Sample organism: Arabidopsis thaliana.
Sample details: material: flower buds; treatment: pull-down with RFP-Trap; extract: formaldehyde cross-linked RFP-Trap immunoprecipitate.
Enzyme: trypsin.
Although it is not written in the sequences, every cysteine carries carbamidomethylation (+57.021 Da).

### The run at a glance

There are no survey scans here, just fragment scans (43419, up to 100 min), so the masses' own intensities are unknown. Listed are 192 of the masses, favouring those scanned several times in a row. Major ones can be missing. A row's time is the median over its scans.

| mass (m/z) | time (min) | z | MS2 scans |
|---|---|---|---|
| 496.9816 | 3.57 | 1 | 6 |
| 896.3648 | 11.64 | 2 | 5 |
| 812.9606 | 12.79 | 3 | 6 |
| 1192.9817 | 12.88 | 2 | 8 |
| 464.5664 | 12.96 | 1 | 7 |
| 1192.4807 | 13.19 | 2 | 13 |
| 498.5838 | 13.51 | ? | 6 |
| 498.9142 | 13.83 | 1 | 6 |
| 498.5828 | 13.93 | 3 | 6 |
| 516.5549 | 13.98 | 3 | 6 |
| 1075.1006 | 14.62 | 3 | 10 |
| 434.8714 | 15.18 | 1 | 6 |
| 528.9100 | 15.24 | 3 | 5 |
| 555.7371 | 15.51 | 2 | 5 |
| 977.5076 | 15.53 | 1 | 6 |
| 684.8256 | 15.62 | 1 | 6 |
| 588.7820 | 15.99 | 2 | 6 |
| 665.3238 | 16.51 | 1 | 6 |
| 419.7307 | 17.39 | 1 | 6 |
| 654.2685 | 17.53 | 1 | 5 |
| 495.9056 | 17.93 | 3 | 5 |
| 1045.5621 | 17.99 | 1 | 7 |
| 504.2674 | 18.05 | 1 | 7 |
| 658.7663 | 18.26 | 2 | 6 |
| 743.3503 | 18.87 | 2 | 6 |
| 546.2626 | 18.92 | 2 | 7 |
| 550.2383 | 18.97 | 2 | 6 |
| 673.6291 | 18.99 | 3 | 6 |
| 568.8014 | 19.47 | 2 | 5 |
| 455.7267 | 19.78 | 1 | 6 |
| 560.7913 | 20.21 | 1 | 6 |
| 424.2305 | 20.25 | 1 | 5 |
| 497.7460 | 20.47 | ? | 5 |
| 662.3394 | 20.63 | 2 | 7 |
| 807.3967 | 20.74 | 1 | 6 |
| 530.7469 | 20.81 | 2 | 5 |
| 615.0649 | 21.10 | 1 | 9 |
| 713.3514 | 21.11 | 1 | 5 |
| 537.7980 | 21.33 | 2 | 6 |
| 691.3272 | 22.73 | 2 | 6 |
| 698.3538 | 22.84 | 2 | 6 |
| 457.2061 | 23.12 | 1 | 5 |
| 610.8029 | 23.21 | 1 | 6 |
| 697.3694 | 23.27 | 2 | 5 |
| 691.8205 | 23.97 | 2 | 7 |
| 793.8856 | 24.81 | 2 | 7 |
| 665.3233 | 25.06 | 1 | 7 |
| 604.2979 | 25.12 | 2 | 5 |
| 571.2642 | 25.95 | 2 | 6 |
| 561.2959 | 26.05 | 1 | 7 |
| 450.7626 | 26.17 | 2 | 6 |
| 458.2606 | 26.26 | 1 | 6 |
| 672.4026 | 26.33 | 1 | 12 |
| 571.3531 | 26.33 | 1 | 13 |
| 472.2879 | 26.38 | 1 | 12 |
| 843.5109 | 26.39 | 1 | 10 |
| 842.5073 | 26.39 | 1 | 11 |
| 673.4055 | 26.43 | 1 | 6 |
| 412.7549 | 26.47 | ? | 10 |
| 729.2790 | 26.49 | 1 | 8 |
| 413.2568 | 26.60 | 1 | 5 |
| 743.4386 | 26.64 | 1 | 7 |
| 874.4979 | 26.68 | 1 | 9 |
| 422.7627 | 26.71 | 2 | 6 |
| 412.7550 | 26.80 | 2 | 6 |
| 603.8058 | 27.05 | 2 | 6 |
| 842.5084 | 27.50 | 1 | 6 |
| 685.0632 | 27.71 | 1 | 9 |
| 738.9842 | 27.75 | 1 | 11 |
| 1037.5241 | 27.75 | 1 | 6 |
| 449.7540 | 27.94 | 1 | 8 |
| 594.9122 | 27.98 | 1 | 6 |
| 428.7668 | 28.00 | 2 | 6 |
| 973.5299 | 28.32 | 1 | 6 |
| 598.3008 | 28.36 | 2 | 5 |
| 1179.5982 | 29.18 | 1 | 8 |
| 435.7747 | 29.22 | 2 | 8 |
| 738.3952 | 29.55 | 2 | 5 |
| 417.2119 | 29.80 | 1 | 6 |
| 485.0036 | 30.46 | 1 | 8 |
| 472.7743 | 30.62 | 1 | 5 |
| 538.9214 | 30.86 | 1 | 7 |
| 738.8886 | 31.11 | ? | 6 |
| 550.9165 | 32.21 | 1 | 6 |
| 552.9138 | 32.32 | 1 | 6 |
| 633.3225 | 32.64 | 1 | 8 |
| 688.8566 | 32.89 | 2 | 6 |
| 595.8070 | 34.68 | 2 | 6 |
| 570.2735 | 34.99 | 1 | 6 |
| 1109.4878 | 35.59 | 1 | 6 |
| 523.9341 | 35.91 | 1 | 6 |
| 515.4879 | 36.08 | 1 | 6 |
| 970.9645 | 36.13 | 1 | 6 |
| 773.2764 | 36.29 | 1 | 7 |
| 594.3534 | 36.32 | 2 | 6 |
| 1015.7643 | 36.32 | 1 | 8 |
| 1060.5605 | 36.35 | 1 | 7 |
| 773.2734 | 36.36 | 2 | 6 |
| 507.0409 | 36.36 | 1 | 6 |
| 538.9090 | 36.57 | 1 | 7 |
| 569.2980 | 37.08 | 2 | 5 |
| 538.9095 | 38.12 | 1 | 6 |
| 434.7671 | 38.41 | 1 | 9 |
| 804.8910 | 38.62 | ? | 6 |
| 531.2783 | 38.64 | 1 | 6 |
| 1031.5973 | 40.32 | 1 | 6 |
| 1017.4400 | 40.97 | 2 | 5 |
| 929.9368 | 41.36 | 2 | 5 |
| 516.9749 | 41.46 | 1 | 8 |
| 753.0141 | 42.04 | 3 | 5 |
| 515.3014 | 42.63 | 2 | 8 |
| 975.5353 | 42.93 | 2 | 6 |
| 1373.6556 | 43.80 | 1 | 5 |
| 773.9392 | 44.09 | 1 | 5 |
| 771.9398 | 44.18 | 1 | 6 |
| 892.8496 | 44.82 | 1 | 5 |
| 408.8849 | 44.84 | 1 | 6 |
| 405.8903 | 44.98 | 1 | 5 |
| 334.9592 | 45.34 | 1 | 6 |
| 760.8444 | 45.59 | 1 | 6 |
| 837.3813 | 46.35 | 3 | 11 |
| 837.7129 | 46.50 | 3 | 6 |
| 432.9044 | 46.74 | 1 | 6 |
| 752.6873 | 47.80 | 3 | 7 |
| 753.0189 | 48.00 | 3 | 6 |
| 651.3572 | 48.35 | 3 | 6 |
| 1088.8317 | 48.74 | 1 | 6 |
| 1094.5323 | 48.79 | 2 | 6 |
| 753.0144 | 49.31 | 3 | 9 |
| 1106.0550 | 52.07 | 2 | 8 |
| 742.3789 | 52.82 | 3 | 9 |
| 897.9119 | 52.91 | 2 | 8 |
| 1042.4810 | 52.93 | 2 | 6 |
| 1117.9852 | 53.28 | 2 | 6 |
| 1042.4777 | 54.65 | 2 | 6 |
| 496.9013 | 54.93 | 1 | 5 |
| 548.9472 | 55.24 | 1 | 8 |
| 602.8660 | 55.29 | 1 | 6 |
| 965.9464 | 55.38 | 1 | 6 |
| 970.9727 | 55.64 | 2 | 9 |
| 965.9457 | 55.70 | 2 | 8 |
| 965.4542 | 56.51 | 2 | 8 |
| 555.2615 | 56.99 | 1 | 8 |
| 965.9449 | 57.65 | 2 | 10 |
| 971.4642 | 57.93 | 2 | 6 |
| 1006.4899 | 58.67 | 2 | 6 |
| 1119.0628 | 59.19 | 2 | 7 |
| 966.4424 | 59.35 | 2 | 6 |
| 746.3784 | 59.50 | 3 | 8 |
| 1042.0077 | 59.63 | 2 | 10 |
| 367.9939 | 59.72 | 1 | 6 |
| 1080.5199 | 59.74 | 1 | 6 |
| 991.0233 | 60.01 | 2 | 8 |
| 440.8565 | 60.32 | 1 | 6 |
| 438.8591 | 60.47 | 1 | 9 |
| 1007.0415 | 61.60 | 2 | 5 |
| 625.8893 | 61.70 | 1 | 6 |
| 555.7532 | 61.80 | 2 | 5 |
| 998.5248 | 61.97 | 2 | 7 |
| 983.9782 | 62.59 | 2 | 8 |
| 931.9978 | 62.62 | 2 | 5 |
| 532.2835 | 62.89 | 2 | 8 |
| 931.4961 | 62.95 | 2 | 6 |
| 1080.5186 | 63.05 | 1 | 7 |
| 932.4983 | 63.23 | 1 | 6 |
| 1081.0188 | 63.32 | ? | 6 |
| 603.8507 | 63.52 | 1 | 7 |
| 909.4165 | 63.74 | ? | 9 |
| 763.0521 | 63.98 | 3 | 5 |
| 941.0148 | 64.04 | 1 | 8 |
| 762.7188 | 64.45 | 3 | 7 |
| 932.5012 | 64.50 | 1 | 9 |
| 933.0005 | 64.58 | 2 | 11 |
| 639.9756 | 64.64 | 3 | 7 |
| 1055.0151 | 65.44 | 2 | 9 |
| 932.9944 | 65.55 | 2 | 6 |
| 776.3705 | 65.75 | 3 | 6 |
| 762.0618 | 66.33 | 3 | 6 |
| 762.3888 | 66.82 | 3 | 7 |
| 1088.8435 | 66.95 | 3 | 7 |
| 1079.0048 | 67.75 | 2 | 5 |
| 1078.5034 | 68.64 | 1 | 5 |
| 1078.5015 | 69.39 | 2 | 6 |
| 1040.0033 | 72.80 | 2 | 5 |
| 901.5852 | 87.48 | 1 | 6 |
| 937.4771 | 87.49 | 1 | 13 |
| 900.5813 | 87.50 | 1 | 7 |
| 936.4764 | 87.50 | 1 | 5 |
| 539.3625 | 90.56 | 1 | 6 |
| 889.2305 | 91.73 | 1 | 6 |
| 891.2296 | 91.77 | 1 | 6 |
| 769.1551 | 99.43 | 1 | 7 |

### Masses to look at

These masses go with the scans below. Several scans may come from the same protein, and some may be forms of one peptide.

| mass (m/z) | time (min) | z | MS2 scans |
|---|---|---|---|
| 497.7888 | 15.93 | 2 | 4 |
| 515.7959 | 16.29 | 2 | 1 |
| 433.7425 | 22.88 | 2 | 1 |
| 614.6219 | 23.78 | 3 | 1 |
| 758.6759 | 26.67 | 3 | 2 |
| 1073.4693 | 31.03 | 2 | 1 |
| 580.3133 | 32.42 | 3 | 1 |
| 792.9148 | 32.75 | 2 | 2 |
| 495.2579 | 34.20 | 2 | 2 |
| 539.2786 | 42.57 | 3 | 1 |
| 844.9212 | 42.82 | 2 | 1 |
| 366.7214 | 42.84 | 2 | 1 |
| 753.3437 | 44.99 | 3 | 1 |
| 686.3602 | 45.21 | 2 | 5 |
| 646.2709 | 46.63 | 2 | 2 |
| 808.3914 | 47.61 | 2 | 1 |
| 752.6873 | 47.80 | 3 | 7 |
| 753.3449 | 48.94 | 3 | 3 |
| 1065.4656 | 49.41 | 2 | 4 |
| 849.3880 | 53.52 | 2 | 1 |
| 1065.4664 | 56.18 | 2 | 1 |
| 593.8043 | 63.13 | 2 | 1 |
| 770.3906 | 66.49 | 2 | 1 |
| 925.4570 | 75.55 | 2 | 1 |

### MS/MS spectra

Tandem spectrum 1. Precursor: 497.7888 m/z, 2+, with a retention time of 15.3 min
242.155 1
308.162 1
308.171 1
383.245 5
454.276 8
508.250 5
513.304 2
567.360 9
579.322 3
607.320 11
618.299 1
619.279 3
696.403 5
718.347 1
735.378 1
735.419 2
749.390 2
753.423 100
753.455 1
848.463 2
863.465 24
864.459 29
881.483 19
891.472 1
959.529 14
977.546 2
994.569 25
Leading candidate: LQGEIAHVK
P(correct): 99%
Protein: Keratin, type II cytoskeletal 2 epidermal (KRT2, P35908, Homo sapiens) (or a close relative), a common contaminant
Identified fragments:
308.171 → AHV internal
454.276 → y4
567.360 → y5
696.403 → y6
735.419 → y7-H2O
749.390 → b7
753.423 → y7
848.463 → b8
863.465 → y8-H2O
864.459 → y8-NH3
881.483 → y8
994.569 → precursor

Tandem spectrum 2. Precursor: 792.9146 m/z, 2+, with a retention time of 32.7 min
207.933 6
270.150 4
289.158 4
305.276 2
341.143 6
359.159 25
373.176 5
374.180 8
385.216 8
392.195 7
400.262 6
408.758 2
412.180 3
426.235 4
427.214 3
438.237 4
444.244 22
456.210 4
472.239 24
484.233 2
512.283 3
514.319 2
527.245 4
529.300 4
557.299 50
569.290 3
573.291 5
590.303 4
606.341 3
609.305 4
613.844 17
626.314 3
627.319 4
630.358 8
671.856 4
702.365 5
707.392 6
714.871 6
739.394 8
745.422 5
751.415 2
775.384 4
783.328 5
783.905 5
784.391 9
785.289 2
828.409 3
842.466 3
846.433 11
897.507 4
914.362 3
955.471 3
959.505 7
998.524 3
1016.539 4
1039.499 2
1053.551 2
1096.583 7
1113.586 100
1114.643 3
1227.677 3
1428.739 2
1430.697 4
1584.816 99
Leading candidate: GVSDLPGLTDTEKPR
P(correct): 99%
Protein: Small ribosomal subunit protein eS6y (RPS6B, P51430)
Identified fragments:
341.143 → b4-H2O
359.159 → b4
400.262 → y3
444.244 → a5
472.239 → b5
512.283 → y4-NH3
529.300 → y4
557.299 → y10^2
569.290 → b6
613.844 → y11^2
626.314 → b7
630.358 → y5
714.871 → y13^2
739.394 → b8
783.905 → precursor-H2O^2
784.391 → precursor-NH3^2
828.409 → y7-H2O
846.433 → y7
955.471 → b10
959.505 → y8
998.524 → y9-H2O
1016.539 → y9
1113.586 → y10
1428.739 → y13
1584.816 → precursor

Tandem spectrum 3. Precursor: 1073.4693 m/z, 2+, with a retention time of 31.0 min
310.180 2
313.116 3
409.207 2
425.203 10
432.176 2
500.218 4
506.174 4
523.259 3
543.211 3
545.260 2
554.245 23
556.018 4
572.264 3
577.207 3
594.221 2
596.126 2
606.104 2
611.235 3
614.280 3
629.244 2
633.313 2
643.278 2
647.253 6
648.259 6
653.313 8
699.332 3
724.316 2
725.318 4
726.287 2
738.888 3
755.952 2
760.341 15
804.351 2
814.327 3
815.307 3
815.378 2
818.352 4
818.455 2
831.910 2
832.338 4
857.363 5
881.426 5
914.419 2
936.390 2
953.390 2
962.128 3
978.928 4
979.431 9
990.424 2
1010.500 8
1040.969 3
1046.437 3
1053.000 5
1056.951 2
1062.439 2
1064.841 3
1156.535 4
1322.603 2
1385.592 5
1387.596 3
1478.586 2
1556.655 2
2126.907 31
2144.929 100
Leading candidate: TSQNSELNN(deam)M(ox)QDLVEDYK via the M+1 peak
P(correct): 85%
Protein: Keratin, type II cytoskeletal 2 epidermal (KRT2, P35908, Homo sapiens) (or a close relative), a common contaminant
Identified fragments:
310.180 → y2
425.203 → y3
554.245 → y4
629.244 → b6-H2O
653.313 → y5
760.341 → b7
857.363 → b8-NH3
881.426 → y7
978.928 → y16^2
979.431 → y16^2 isotope
1040.969 → precursor-CH4SO^2
1385.592 → y11
2144.929 → precursor

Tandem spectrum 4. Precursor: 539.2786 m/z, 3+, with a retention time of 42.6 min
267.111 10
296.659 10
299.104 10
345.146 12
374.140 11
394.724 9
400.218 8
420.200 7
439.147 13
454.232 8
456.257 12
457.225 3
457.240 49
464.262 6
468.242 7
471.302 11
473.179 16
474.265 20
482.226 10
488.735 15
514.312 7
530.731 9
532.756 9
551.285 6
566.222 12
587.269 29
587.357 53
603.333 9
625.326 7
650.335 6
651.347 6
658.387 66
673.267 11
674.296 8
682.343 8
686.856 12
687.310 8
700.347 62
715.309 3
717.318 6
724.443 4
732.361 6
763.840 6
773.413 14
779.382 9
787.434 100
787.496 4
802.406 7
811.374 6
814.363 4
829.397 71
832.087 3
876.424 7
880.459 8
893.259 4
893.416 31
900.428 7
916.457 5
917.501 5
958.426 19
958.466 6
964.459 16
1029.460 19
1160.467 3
Leading candidate: N(deam)KLN(deam)DLEEALQQAK
P(correct): 98%
Protein: Keratin, type II cytoskeletal 2 epidermal (KRT2, P35908, Homo sapiens) (or a close relative), a common contaminant
Identified fragments:
454.232 → b4-H2O
456.257 → y4-H2O
457.225 → LN(deam)DL internal
457.240 → y4-NH3
474.265 → y4
587.269 → b5
587.357 → y5
658.387 → y6
682.343 → b6-H2O
686.856 → y12^2
700.347 → b6
787.434 → y7
811.374 → b7-H2O
829.397 → b7
916.457 → y8
958.426 → b8
1029.460 → b9

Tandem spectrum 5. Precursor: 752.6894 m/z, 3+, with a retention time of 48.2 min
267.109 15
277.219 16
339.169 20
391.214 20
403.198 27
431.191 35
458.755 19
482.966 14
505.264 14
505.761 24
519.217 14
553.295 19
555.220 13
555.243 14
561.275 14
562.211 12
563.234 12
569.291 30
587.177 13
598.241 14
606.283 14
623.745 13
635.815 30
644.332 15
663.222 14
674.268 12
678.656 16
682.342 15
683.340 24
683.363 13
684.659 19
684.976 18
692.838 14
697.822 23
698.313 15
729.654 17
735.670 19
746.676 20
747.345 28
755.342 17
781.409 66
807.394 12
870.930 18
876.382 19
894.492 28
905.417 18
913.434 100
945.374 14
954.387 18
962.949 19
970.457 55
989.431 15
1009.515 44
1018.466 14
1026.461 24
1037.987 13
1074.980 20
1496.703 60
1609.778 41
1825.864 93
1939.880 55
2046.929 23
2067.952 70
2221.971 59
Leading candidate: TSQNSELNNMQDLVEDYKK
P(correct): 99%
Protein: Keratin, type II cytoskeletal 2 epidermal (KRT2, P35908, Homo sapiens) (or a close relative), a common contaminant
Identified fragments:
391.214 → y6^2
431.191 → b4
505.264 → y8^2
553.295 → y4
569.291 → y9^2
682.342 → y5
746.676 → precursor-H2O^3
781.409 → y6
894.492 → y7
913.434 → y15^2
970.457 → y16^2
1009.515 → y8
1496.703 → y12
1609.778 → y13
1825.864 → y15
1939.880 → y16
2067.952 → y17

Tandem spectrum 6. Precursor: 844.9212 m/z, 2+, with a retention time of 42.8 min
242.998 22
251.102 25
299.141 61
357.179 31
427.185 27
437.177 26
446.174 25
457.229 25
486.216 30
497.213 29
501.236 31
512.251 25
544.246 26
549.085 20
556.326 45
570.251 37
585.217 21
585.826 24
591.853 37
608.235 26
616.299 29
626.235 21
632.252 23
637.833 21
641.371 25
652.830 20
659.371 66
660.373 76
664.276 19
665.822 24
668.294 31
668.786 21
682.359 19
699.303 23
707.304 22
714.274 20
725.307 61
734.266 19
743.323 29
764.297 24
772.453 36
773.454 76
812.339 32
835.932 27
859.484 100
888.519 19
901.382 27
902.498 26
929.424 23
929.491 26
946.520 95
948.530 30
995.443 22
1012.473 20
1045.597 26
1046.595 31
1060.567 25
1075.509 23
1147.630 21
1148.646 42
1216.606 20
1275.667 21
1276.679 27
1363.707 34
Leading candidate: YYSETVSSLNN(deam)VLAK
P(correct): 45%
Other possibilities: YYSETVSSLN(deam)NVLAK 30%
Localization is not certain.
Protein: Oxygen-evolving enhancer protein 3-2, chloroplastic (PSBQ2, Q41932), if the peptide is right
Identified fragments under the best match:
299.141 → a2
626.235 → b5-H2O
659.371 → y6
725.307 → b6-H2O
743.323 → b6
772.453 → y7
812.339 → b7-H2O
859.484 → y8
929.491 → y9-NH3
946.520 → y9
1012.473 → b9-H2O
1045.597 → y10
1046.595 → y10 isotope
1275.667 → y12
1276.679 → y12 isotope

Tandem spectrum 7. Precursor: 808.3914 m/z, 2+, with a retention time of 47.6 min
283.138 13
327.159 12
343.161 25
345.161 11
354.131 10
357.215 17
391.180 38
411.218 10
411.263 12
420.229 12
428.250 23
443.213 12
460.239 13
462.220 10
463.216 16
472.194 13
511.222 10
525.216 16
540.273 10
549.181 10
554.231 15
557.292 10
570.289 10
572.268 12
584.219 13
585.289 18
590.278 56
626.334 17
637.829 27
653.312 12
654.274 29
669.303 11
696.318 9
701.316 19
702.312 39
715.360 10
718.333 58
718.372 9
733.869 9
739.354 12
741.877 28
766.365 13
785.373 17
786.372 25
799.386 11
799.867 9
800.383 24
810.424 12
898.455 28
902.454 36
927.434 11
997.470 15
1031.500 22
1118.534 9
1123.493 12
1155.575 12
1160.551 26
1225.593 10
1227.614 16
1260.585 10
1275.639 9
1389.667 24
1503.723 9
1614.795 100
Leading candidate: LNDLEEALQQAKED
P(correct): 99%
Protein: Keratin, type II cytoskeletal 2 epidermal (KRT2, P35908, Homo sapiens) (or a close relative), a common contaminant
Identified fragments:
343.161 → b3
391.180 → y3
443.213 → y8-NH3^2
462.220 → y4
557.292 → a5
572.268 → y5-H2O
585.289 → b5
590.278 → y5
696.318 → b6-H2O
701.316 → y6-NH3
718.333 → y6
741.877 → b13^2
785.373 → b7
799.386 → precursor-H2O^2
799.867 → precursor-NH3^2
898.455 → b8
902.454 → y8
1031.500 → y9
1160.551 → y10
1225.593 → b11

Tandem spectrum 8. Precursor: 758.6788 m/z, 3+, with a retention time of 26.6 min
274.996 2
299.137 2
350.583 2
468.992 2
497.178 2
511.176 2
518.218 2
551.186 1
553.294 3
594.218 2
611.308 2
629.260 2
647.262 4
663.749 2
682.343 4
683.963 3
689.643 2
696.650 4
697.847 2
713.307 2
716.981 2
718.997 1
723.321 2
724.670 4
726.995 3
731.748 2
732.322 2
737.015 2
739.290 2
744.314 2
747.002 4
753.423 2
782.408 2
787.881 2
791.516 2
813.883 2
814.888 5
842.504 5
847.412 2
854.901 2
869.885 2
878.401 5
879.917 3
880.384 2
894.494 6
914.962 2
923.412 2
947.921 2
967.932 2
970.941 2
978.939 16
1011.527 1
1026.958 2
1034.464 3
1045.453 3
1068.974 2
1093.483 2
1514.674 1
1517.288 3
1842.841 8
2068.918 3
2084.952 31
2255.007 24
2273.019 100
Leading candidate: TSQNSELNN(deam)M(ox)QDLVEDYKK via the M+1 peak
P(correct): 90%
Protein: Keratin, type II cytoskeletal 2 epidermal (KRT2, P35908, Homo sapiens) (or a close relative), a common contaminant
Identified fragments:
299.137 → b3-H2O
518.218 → b5
553.294 → y4
629.260 → b6-H2O
647.262 → b6
682.343 → y5
737.015 → precursor-CH4SO^3
813.883 → y13^2
869.885 → y14-NH3^2
878.401 → y14^2
894.494 → y7
978.939 → y16^2
1034.464 → y17-NH3^2
1842.841 → y15
2084.952 → y17
2273.019 → precursor

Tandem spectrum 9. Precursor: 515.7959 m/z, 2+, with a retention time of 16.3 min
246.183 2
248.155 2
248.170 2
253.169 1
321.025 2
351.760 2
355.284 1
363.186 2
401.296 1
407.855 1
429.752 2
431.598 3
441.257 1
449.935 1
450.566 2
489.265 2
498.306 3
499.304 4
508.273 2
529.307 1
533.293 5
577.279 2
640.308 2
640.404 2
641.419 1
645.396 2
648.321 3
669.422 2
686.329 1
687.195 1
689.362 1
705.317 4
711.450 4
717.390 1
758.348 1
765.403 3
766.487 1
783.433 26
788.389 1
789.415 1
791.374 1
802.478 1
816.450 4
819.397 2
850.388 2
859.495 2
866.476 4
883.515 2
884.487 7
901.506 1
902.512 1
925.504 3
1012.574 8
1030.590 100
Leading candidate: LIRN(deam)GLDTK
P(correct): 99%
Protein: Small ribosomal subunit protein eS24z (RPS24A, Q9SS17) (or a close relative)
Identified fragments:
355.284 → a3
363.186 → y3
498.306 → b4
533.293 → y5
648.321 → y6
783.433 → b7
866.476 → b8-H2O
884.487 → b8
1030.590 → precursor

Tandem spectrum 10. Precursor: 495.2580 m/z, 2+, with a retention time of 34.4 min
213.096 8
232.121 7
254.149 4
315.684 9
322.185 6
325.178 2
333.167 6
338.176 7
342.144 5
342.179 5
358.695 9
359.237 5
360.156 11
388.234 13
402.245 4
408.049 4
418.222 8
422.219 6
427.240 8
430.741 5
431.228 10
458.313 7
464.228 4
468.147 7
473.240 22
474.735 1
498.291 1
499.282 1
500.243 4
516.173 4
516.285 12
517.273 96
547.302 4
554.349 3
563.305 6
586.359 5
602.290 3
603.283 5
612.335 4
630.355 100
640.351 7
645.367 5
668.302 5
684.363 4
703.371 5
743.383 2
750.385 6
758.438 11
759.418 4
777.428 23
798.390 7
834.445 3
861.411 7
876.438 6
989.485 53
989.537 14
Leading candidate: (+26)-EGFIENVR
P(correct): 85%
Protein: Small ribosomal subunit protein uS8c (rps8, P56801)
Identified fragments:
315.684 → y5^2
342.144 → b3-H2O
360.156 → b3
388.234 → y3
473.240 → b4
500.243 → y4-NH3
517.273 → y4
602.290 → b5
612.335 → y5-H2O
630.355 → y5
759.418 → y6-H2O
777.428 → y6
834.445 → y7

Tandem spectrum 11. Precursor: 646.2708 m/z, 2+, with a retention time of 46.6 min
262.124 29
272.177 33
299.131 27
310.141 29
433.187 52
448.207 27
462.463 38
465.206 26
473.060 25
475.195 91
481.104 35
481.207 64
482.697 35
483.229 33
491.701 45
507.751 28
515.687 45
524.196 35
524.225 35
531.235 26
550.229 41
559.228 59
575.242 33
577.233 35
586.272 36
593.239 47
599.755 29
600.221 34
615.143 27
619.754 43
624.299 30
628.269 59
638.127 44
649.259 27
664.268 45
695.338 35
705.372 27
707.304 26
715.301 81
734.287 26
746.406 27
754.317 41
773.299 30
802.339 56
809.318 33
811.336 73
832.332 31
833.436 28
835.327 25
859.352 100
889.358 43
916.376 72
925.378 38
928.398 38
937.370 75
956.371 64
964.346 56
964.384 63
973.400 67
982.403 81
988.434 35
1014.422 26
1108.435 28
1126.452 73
Leading candidate: GGGFGGGSSFGGGSGF
P(correct): 99%
Protein: Keratin, type II cytoskeletal 2 epidermal (KRT2, P35908, Homo sapiens) (or a close relative), a common contaminant
Identified fragments:
310.141 → y3
433.187 → b6
481.207 → y6
559.228 → b8-H2O
577.233 → b8
628.269 → y7
664.268 → b9
715.301 → y8
802.339 → y9
811.336 → b10
859.352 → y10
916.376 → y11
925.378 → b12
964.384 → b13-H2O
973.400 → y12
982.403 → b13
1108.435 → b15-H2O
1126.452 → b15

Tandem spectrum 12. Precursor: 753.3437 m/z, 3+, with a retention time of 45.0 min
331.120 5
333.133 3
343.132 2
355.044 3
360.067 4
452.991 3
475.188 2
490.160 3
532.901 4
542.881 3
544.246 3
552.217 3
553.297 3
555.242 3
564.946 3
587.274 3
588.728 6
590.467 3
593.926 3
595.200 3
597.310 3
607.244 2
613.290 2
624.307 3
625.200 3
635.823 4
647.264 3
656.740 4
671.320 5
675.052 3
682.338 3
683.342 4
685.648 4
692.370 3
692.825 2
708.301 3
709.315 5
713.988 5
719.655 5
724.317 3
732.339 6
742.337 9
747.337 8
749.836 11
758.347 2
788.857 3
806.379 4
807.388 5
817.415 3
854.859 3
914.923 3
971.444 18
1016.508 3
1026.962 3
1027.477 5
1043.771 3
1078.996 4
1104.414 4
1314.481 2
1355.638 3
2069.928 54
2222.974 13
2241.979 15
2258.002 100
Leading candidate: TSQNSELN(deam)N(deam)MQDLVEDYKK
P(correct): 40%
Other possibilities: TSQNSELNN(deam)MQ(deam)DLVEDYKK 35%; TSQNSELN(deam)NMQ(deam)DLVEDYKK 10%
Localization is not certain.
Protein: Keratin, type II cytoskeletal 2 epidermal (KRT2, P35908, Homo sapiens) (or a close relative), a common contaminant
Identified fragments under the best match:
475.188 → LN(deam)N(deam)M internal
490.160 → N(deam)N(deam)MQ internal
553.297 → y4
647.264 → b6
682.338 → y5
719.655 → y18^3
742.337 → b7-H2O
747.337 → precursor-H2O^3
749.836 → y12^2
806.379 → y13^2
971.444 → y16^2
1026.962 → y17-NH3^2
1078.996 → y18^2
1104.414 → b10-NH3
2069.928 → y17
2258.002 → precursor

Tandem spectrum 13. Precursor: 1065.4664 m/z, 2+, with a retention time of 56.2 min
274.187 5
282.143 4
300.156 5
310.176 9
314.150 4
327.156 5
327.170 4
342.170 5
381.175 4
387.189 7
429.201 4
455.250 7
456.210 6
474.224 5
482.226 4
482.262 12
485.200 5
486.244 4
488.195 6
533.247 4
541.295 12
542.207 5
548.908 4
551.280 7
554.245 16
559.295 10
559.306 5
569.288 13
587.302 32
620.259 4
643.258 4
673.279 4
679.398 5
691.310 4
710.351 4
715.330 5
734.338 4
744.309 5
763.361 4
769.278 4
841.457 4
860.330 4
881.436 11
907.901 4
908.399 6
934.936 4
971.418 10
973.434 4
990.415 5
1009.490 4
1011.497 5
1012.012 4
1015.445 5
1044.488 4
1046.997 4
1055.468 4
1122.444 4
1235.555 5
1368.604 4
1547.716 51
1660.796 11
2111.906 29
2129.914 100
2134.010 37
Leading candidate: TSQ(deam)N(deam)SELNNMQDLVEDYK
P(correct): 30%
Other possibilities: TSQN(deam)SELNNMQDLVEDYK via the M+1 peak 10%; TSQN(deam)SELNN(deam)MQDLVEDYK 5%
Protein: Keratin, type II cytoskeletal 2 epidermal (KRT2, P35908, Homo sapiens) (or a close relative), a common contaminant, if the peptide is right
Identified fragments under the best match:
310.176 → y2
554.245 → y4
744.309 → b7-H2O
881.436 → y7
971.418 → y16^2
990.415 → b9
1009.490 → y8
1368.604 → y11
2129.914 → precursor

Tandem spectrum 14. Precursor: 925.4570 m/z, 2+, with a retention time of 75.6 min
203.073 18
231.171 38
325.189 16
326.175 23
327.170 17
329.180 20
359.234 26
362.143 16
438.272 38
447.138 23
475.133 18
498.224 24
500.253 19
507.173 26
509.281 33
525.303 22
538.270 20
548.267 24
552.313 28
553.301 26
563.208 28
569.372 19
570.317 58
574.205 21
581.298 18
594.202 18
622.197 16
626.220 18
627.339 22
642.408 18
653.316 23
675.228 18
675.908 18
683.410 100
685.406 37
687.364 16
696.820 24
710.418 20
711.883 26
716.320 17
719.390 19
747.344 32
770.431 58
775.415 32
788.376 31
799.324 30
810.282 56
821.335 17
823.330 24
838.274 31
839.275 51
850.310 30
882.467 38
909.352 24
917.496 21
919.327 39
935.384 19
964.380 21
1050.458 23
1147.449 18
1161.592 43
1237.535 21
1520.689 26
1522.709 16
Leading candidate: LQTLNLSFEDDDEVLV
P(correct): 90%
Protein: hypothetical protein (AXX17_At5g14380, A0A384L8F9)
Identified fragments:
231.171 → y2
325.189 → b3-H2O
326.175 → b3-NH3
329.180 → TLN internal
438.272 → b4-H2O
475.133 → EDDD internal
507.173 → FEDD internal
552.313 → b5-H2O
553.301 → b5-NH3
570.317 → b5
683.410 → b6
770.431 → b7
917.496 → b8
1161.592 → b10
1520.689 → b13

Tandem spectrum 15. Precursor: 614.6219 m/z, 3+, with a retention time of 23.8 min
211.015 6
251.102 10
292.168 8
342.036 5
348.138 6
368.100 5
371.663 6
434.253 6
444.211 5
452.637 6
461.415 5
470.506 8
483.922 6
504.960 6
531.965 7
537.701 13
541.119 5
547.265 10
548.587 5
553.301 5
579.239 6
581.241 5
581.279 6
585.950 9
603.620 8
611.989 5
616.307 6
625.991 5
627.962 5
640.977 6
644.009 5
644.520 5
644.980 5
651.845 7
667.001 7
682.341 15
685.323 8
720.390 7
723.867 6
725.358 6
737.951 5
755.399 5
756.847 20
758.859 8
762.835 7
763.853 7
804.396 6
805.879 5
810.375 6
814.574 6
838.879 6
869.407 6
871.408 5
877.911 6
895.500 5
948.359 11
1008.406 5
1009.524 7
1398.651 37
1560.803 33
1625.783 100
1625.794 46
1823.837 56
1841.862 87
Against scan 5, the neutral mass is about 414.20 Da lighter. The peaks in common include scan 5's y4, y5 and y8.
Leading candidate: SELNNM(ox)QDLVEDYKK
P(correct): 99%
Protein: Keratin, type II cytoskeletal 2 epidermal (KRT2, P35908, Homo sapiens) (or a close relative), a common contaminant
Identified fragments:
444.211 → b4
553.301 → y4
682.341 → y5
756.847 → y12^2
804.396 → y13-H2O^2
869.407 → y14-NH3^2
877.911 → y14^2
948.359 → b8
1009.524 → y8
1398.651 → y11
1625.783 → y13
1841.862 → precursor

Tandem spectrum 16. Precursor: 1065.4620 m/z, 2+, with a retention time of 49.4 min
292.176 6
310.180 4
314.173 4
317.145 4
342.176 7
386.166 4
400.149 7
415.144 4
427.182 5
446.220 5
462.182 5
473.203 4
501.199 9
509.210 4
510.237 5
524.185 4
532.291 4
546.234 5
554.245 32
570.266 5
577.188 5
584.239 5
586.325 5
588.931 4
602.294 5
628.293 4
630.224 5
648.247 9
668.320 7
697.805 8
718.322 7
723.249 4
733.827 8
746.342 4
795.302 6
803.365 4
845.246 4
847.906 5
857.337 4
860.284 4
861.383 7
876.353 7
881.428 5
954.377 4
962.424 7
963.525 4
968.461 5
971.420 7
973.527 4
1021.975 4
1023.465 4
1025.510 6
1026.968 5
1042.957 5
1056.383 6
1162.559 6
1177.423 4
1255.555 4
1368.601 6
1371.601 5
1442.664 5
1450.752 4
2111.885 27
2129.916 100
Leading candidate: TSQN(deam)SELN(deam)NMQDLVEDYK
P(correct): 30%
Other possibilities: TSQN(deam)SELNN(deam)MQDLVEDYK 25%; TSQN(deam)SELNNMQ(deam)DLVEDYK 20%
Localization is not certain.
Protein: Keratin, type II cytoskeletal 2 epidermal (KRT2, P35908, Homo sapiens) (or a close relative), a common contaminant, if the peptide is right
Identified fragments under the best match:
310.180 → y2
317.145 → b3
415.144 → b4-NH3
501.199 → b5-H2O
554.245 → y4
648.247 → b6
876.353 → b8
881.428 → y7
962.424 → y16-H2O^2
971.420 → y16^2
2129.916 → precursor

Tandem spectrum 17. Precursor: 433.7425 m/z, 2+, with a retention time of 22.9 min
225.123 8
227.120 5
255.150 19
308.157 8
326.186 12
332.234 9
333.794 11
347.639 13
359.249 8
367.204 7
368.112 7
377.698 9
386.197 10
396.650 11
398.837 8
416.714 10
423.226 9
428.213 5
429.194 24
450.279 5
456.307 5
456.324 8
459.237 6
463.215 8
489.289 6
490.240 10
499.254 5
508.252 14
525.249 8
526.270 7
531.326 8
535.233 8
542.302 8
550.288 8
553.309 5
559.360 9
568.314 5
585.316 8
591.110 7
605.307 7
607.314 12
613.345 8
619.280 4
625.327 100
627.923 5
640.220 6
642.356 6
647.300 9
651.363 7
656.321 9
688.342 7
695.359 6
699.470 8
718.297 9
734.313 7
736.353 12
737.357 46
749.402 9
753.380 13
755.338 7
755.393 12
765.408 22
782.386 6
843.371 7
Against scan 1, this peptide measures about 128.09 Da lighter. The peaks in common include scan 1's b7. Shifted by that mass: scan 1's y4 to 326.186 (y3 here), y6 to 568.314 (y5 here), y7 to 625.327 (y6 here), y8 to 753.380 (y7 here).
Leading candidate: LQGEIAHV
P(correct): 99%
Protein: Keratin, type II cytoskeletal 2 epidermal (KRT2, P35908, Homo sapiens) (or a close relative), a common contaminant
Identified fragments:
225.123 → b2-NH3
255.150 → y2
326.186 → y3
428.213 → b4
550.288 → y5-H2O
568.314 → y5
607.314 → y6-H2O
625.327 → y6
736.353 → y7-NH3
749.402 → b7
753.380 → y7

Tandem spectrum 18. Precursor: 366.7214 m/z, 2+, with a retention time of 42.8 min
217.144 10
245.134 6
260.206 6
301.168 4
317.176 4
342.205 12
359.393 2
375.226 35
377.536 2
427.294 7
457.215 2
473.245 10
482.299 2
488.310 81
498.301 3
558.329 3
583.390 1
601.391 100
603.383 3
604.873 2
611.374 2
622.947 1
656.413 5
Leading candidate: MIIVGSI
P(correct): 75%
Protein: Protochlorophyllide reductase C, chloroplastic (PORC, O48741), if the peptide is right
Identified fragments:
245.134 → b2
375.226 → y4
488.310 → y5
583.390 → y6-H2O
601.391 → y6

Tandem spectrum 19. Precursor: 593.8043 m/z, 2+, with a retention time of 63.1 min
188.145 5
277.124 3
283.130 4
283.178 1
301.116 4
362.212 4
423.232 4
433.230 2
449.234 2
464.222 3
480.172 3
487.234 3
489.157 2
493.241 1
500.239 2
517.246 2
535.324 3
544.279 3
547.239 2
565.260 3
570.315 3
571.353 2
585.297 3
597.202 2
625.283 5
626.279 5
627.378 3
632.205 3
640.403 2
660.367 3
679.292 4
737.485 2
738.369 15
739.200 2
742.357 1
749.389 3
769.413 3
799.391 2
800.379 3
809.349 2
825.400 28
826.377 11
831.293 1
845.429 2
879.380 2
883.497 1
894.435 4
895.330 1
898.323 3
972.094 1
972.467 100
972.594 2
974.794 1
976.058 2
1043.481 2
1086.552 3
Leading candidate: TLFSLDSFEK
P(correct): 99%
Protein: Glutathione S-transferase DHAR1, mitochondrial (DHAR1, Q9FWR4)
Identified fragments:
362.212 → b3
449.234 → b4
585.297 → precursor-NH3^2
625.283 → y5
738.369 → y6
825.400 → y7
972.467 → y8

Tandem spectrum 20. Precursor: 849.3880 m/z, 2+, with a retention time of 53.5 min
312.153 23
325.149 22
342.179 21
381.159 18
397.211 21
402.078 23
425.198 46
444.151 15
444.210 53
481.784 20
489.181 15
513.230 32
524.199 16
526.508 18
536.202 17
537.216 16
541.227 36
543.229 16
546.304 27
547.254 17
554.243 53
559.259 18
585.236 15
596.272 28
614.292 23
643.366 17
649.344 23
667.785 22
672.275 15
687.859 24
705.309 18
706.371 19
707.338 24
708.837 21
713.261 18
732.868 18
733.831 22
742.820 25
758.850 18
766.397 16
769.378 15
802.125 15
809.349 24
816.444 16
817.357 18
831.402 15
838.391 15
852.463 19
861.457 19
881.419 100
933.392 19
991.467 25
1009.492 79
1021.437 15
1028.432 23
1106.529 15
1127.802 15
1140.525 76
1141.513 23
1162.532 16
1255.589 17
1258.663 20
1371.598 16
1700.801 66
Leading candidate: SELNNMQDLVEDYK
P(correct): 99%
Protein: Keratin, type II cytoskeletal 2 epidermal (KRT2, P35908, Homo sapiens) (or a close relative), a common contaminant
Identified fragments:
312.153 → b3-H2O
342.179 → LNN internal
425.198 → y3
444.210 → b4
537.216 → y4-NH3
541.227 → b5-NH3
554.243 → y4
672.275 → b6-NH3
766.397 → y6
817.357 → b7
881.419 → y7
991.467 → y8-H2O
1009.492 → y8
1028.432 → b9-NH3
1140.525 → y9
1371.598 → b12-NH3

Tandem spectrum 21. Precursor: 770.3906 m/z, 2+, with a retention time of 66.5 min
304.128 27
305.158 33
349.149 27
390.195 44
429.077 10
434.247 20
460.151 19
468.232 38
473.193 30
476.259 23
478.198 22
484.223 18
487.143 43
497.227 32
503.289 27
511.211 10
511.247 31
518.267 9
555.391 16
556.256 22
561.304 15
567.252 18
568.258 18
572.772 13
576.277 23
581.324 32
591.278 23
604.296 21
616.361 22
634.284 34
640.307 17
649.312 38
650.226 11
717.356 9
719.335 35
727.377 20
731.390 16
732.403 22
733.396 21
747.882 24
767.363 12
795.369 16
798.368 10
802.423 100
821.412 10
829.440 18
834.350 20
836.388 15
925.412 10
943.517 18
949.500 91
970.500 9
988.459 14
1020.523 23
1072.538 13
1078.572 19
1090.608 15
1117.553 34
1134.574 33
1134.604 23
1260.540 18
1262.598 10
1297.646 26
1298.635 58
Leading candidate: IEYGGAFADLLNEK
P(correct): 99%
Protein: SAM-dependent MTase RsmB/NOP-type domain-containing protein (Q9LK54)
Identified fragments:
349.149 → YGGA internal
390.195 → y3
503.289 → y4
591.278 → b6
616.361 → y5
640.307 → y12-H2O^2
649.312 → y12^2
731.390 → y6
802.423 → y7
949.500 → y8
1020.523 → y9
1117.553 → y11-NH3
1134.574 → y11
1297.646 → y12

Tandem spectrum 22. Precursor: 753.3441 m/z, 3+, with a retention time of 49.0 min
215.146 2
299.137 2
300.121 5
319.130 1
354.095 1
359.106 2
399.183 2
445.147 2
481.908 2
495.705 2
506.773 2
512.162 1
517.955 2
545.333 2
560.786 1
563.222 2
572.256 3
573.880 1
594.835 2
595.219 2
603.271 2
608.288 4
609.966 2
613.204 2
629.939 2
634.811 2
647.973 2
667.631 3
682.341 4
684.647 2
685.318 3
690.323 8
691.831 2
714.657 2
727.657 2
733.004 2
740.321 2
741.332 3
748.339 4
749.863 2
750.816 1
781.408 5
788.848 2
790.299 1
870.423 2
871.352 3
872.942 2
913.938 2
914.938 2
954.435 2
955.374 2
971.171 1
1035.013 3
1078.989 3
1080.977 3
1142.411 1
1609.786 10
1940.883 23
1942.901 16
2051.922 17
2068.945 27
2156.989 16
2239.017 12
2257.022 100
Leading candidate: TSQN(deam)SELN(deam)NMQDLVEDYKK
P(correct): 25%
Other possibilities: TSQ(deam)N(deam)SELNNMQDLVEDYKK 20%; TSQ(deam)NSELN(deam)NMQDLVEDYKK 15%; TSQN(deam)SELNNMQDLVEDYKK via the M+1 peak 5%
Protein: Keratin, type II cytoskeletal 2 epidermal (KRT2, P35908, Homo sapiens) (or a close relative), a common contaminant, if the peptide is right
Identified fragments under the best match:
299.137 → b3-H2O
300.121 → b3-NH3
560.786 → y9-NH3^2
634.811 → y10^2
682.341 → y5
691.831 → y11^2
781.408 → y6
870.423 → y14^2
913.938 → y15^2
1078.989 → y18^2
2051.922 → y17-H2O
2156.989 → y18

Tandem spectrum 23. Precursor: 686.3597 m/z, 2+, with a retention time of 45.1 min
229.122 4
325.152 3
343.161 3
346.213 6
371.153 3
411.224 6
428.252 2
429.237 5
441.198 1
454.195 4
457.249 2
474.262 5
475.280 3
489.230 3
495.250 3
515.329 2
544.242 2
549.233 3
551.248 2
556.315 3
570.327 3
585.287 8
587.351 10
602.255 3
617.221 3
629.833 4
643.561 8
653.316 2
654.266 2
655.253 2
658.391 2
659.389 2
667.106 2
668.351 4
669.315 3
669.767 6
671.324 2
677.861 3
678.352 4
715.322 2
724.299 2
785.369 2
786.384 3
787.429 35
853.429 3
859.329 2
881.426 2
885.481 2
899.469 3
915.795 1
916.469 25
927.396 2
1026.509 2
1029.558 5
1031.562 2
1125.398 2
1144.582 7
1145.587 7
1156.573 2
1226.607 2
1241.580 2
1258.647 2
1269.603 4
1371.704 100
Compared with scan 7, the neutral mass is about 244.06 Da lighter. Shared peaks include that scan's b3, b5 and b7. Shifted by that mass: that scan's y5 to 346.213 (y3 here), y6 to 474.262 (y4 here), y8 to 658.391 (y6 here), y9 to 787.429 (y7 here), y10 to 916.469 (y8 here).
Leading candidate: LNDLEEALQQAK
P(correct): 99%
Protein: Keratin, type II cytoskeletal 2 epidermal (KRT2, P35908, Homo sapiens) (or a close relative), a common contaminant
Identified fragments:
325.152 → b3-H2O
343.161 → b3
346.213 → y3
474.262 → y4
570.327 → y5-NH3
585.287 → b5
587.351 → y5
658.391 → y6
785.369 → b7
787.429 → y7
881.426 → b8-NH3
916.469 → y8
1026.509 → b9
1029.558 → y9
1144.582 → y10
1145.587 → y10 isotope
1371.704 → precursor

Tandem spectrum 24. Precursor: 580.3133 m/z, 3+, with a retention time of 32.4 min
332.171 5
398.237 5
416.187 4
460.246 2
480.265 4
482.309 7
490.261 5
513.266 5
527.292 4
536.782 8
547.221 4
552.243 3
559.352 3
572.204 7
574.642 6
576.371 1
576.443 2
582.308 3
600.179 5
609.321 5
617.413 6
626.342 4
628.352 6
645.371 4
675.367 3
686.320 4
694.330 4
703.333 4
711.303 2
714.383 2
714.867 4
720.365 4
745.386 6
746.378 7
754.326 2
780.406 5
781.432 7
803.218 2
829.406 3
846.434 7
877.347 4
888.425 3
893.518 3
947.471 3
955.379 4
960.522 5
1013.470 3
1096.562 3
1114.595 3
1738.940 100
Leading candidate: no confident match

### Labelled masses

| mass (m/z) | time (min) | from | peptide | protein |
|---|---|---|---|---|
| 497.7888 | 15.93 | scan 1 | LQGEIAHVK | KRT2 of Homo sapiens (or a close relative), a contaminant |
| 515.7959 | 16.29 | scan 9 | LIRN(deam)GLDTK | RPS24A (or a close relative) |
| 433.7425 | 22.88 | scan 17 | LQGEIAHV | KRT2 of Homo sapiens (or a close relative), a contaminant |
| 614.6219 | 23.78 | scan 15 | SELNNM(ox)QDLVEDYKK | KRT2 of Homo sapiens (or a close relative), a contaminant |
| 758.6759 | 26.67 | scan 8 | TSQNSELNN(deam)M(ox)QDLVEDYKK via the M+1 peak | KRT2 of Homo sapiens (or a close relative), a contaminant |
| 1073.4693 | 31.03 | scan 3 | TSQNSELNN(deam)M(ox)QDLVEDYK via the M+1 peak | KRT2 of Homo sapiens (or a close relative), a contaminant |
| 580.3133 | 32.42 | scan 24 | no label | - |
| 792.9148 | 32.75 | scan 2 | GVSDLPGLTDTEKPR | RPS6B |
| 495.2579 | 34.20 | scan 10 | (+26)-EGFIENVR | rps8 |
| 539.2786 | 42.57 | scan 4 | N(deam)KLN(deam)DLEEALQQAK | KRT2 of Homo sapiens (or a close relative), a contaminant |
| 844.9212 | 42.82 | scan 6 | YYSETVSSLNN(deam)VLAK (only a guess) | PSBQ2, if the peptide is right |
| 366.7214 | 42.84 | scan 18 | MIIVGSI (uncertain) | PORC, if the peptide is right |
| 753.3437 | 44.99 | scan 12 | TSQNSELN(deam)N(deam)MQDLVEDYKK (site uncertain) | KRT2 of Homo sapiens (or a close relative), a contaminant |
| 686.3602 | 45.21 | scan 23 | LNDLEEALQQAK | KRT2 of Homo sapiens (or a close relative), a contaminant |
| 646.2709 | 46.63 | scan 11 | GGGFGGGSSFGGGSGF | KRT2 of Homo sapiens (or a close relative), a contaminant |
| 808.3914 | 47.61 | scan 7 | LNDLEEALQQAKED | KRT2 of Homo sapiens (or a close relative), a contaminant |
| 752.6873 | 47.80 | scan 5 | TSQNSELNNMQDLVEDYKK | KRT2 of Homo sapiens (or a close relative), a contaminant |
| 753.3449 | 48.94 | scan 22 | TSQN(deam)SELN(deam)NMQDLVEDYKK (only a guess) | KRT2 of Homo sapiens (or a close relative), a contaminant, if the peptide is right |
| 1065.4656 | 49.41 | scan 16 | TSQN(deam)SELN(deam)NMQDLVEDYK (only a guess) | KRT2 of Homo sapiens (or a close relative), a contaminant, if the peptide is right |
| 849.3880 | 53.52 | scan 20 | SELNNMQDLVEDYK | KRT2 of Homo sapiens (or a close relative), a contaminant |
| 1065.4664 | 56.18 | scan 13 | TSQ(deam)N(deam)SELNNMQDLVEDYK (only a guess) | KRT2 of Homo sapiens (or a close relative), a contaminant, if the peptide is right |
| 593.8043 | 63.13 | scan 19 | TLFSLDSFEK | DHAR1 |
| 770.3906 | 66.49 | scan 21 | IEYGGAFADLLNEK | SAM-dependent MTase RsmB/NOP-type domain-containing protein (Q9LK54) |
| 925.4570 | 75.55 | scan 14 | LQTLNLSFEDDDEVLV | hypothetical protein (A0A384L8F9) |

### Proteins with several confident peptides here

- Scans 1, 3, 4, 5, 7, 8, 11, 12, 15, 17, 20 and 23: 10 peptides of Keratin, type II cytoskeletal 2 epidermal (KRT2, P35908, Homo sapiens), a common contaminant. These scans cover residues 93-108, 248-266, 406-414 and 440-455 of its 639 residues. Scans 13, 16 and 22 may belong here too.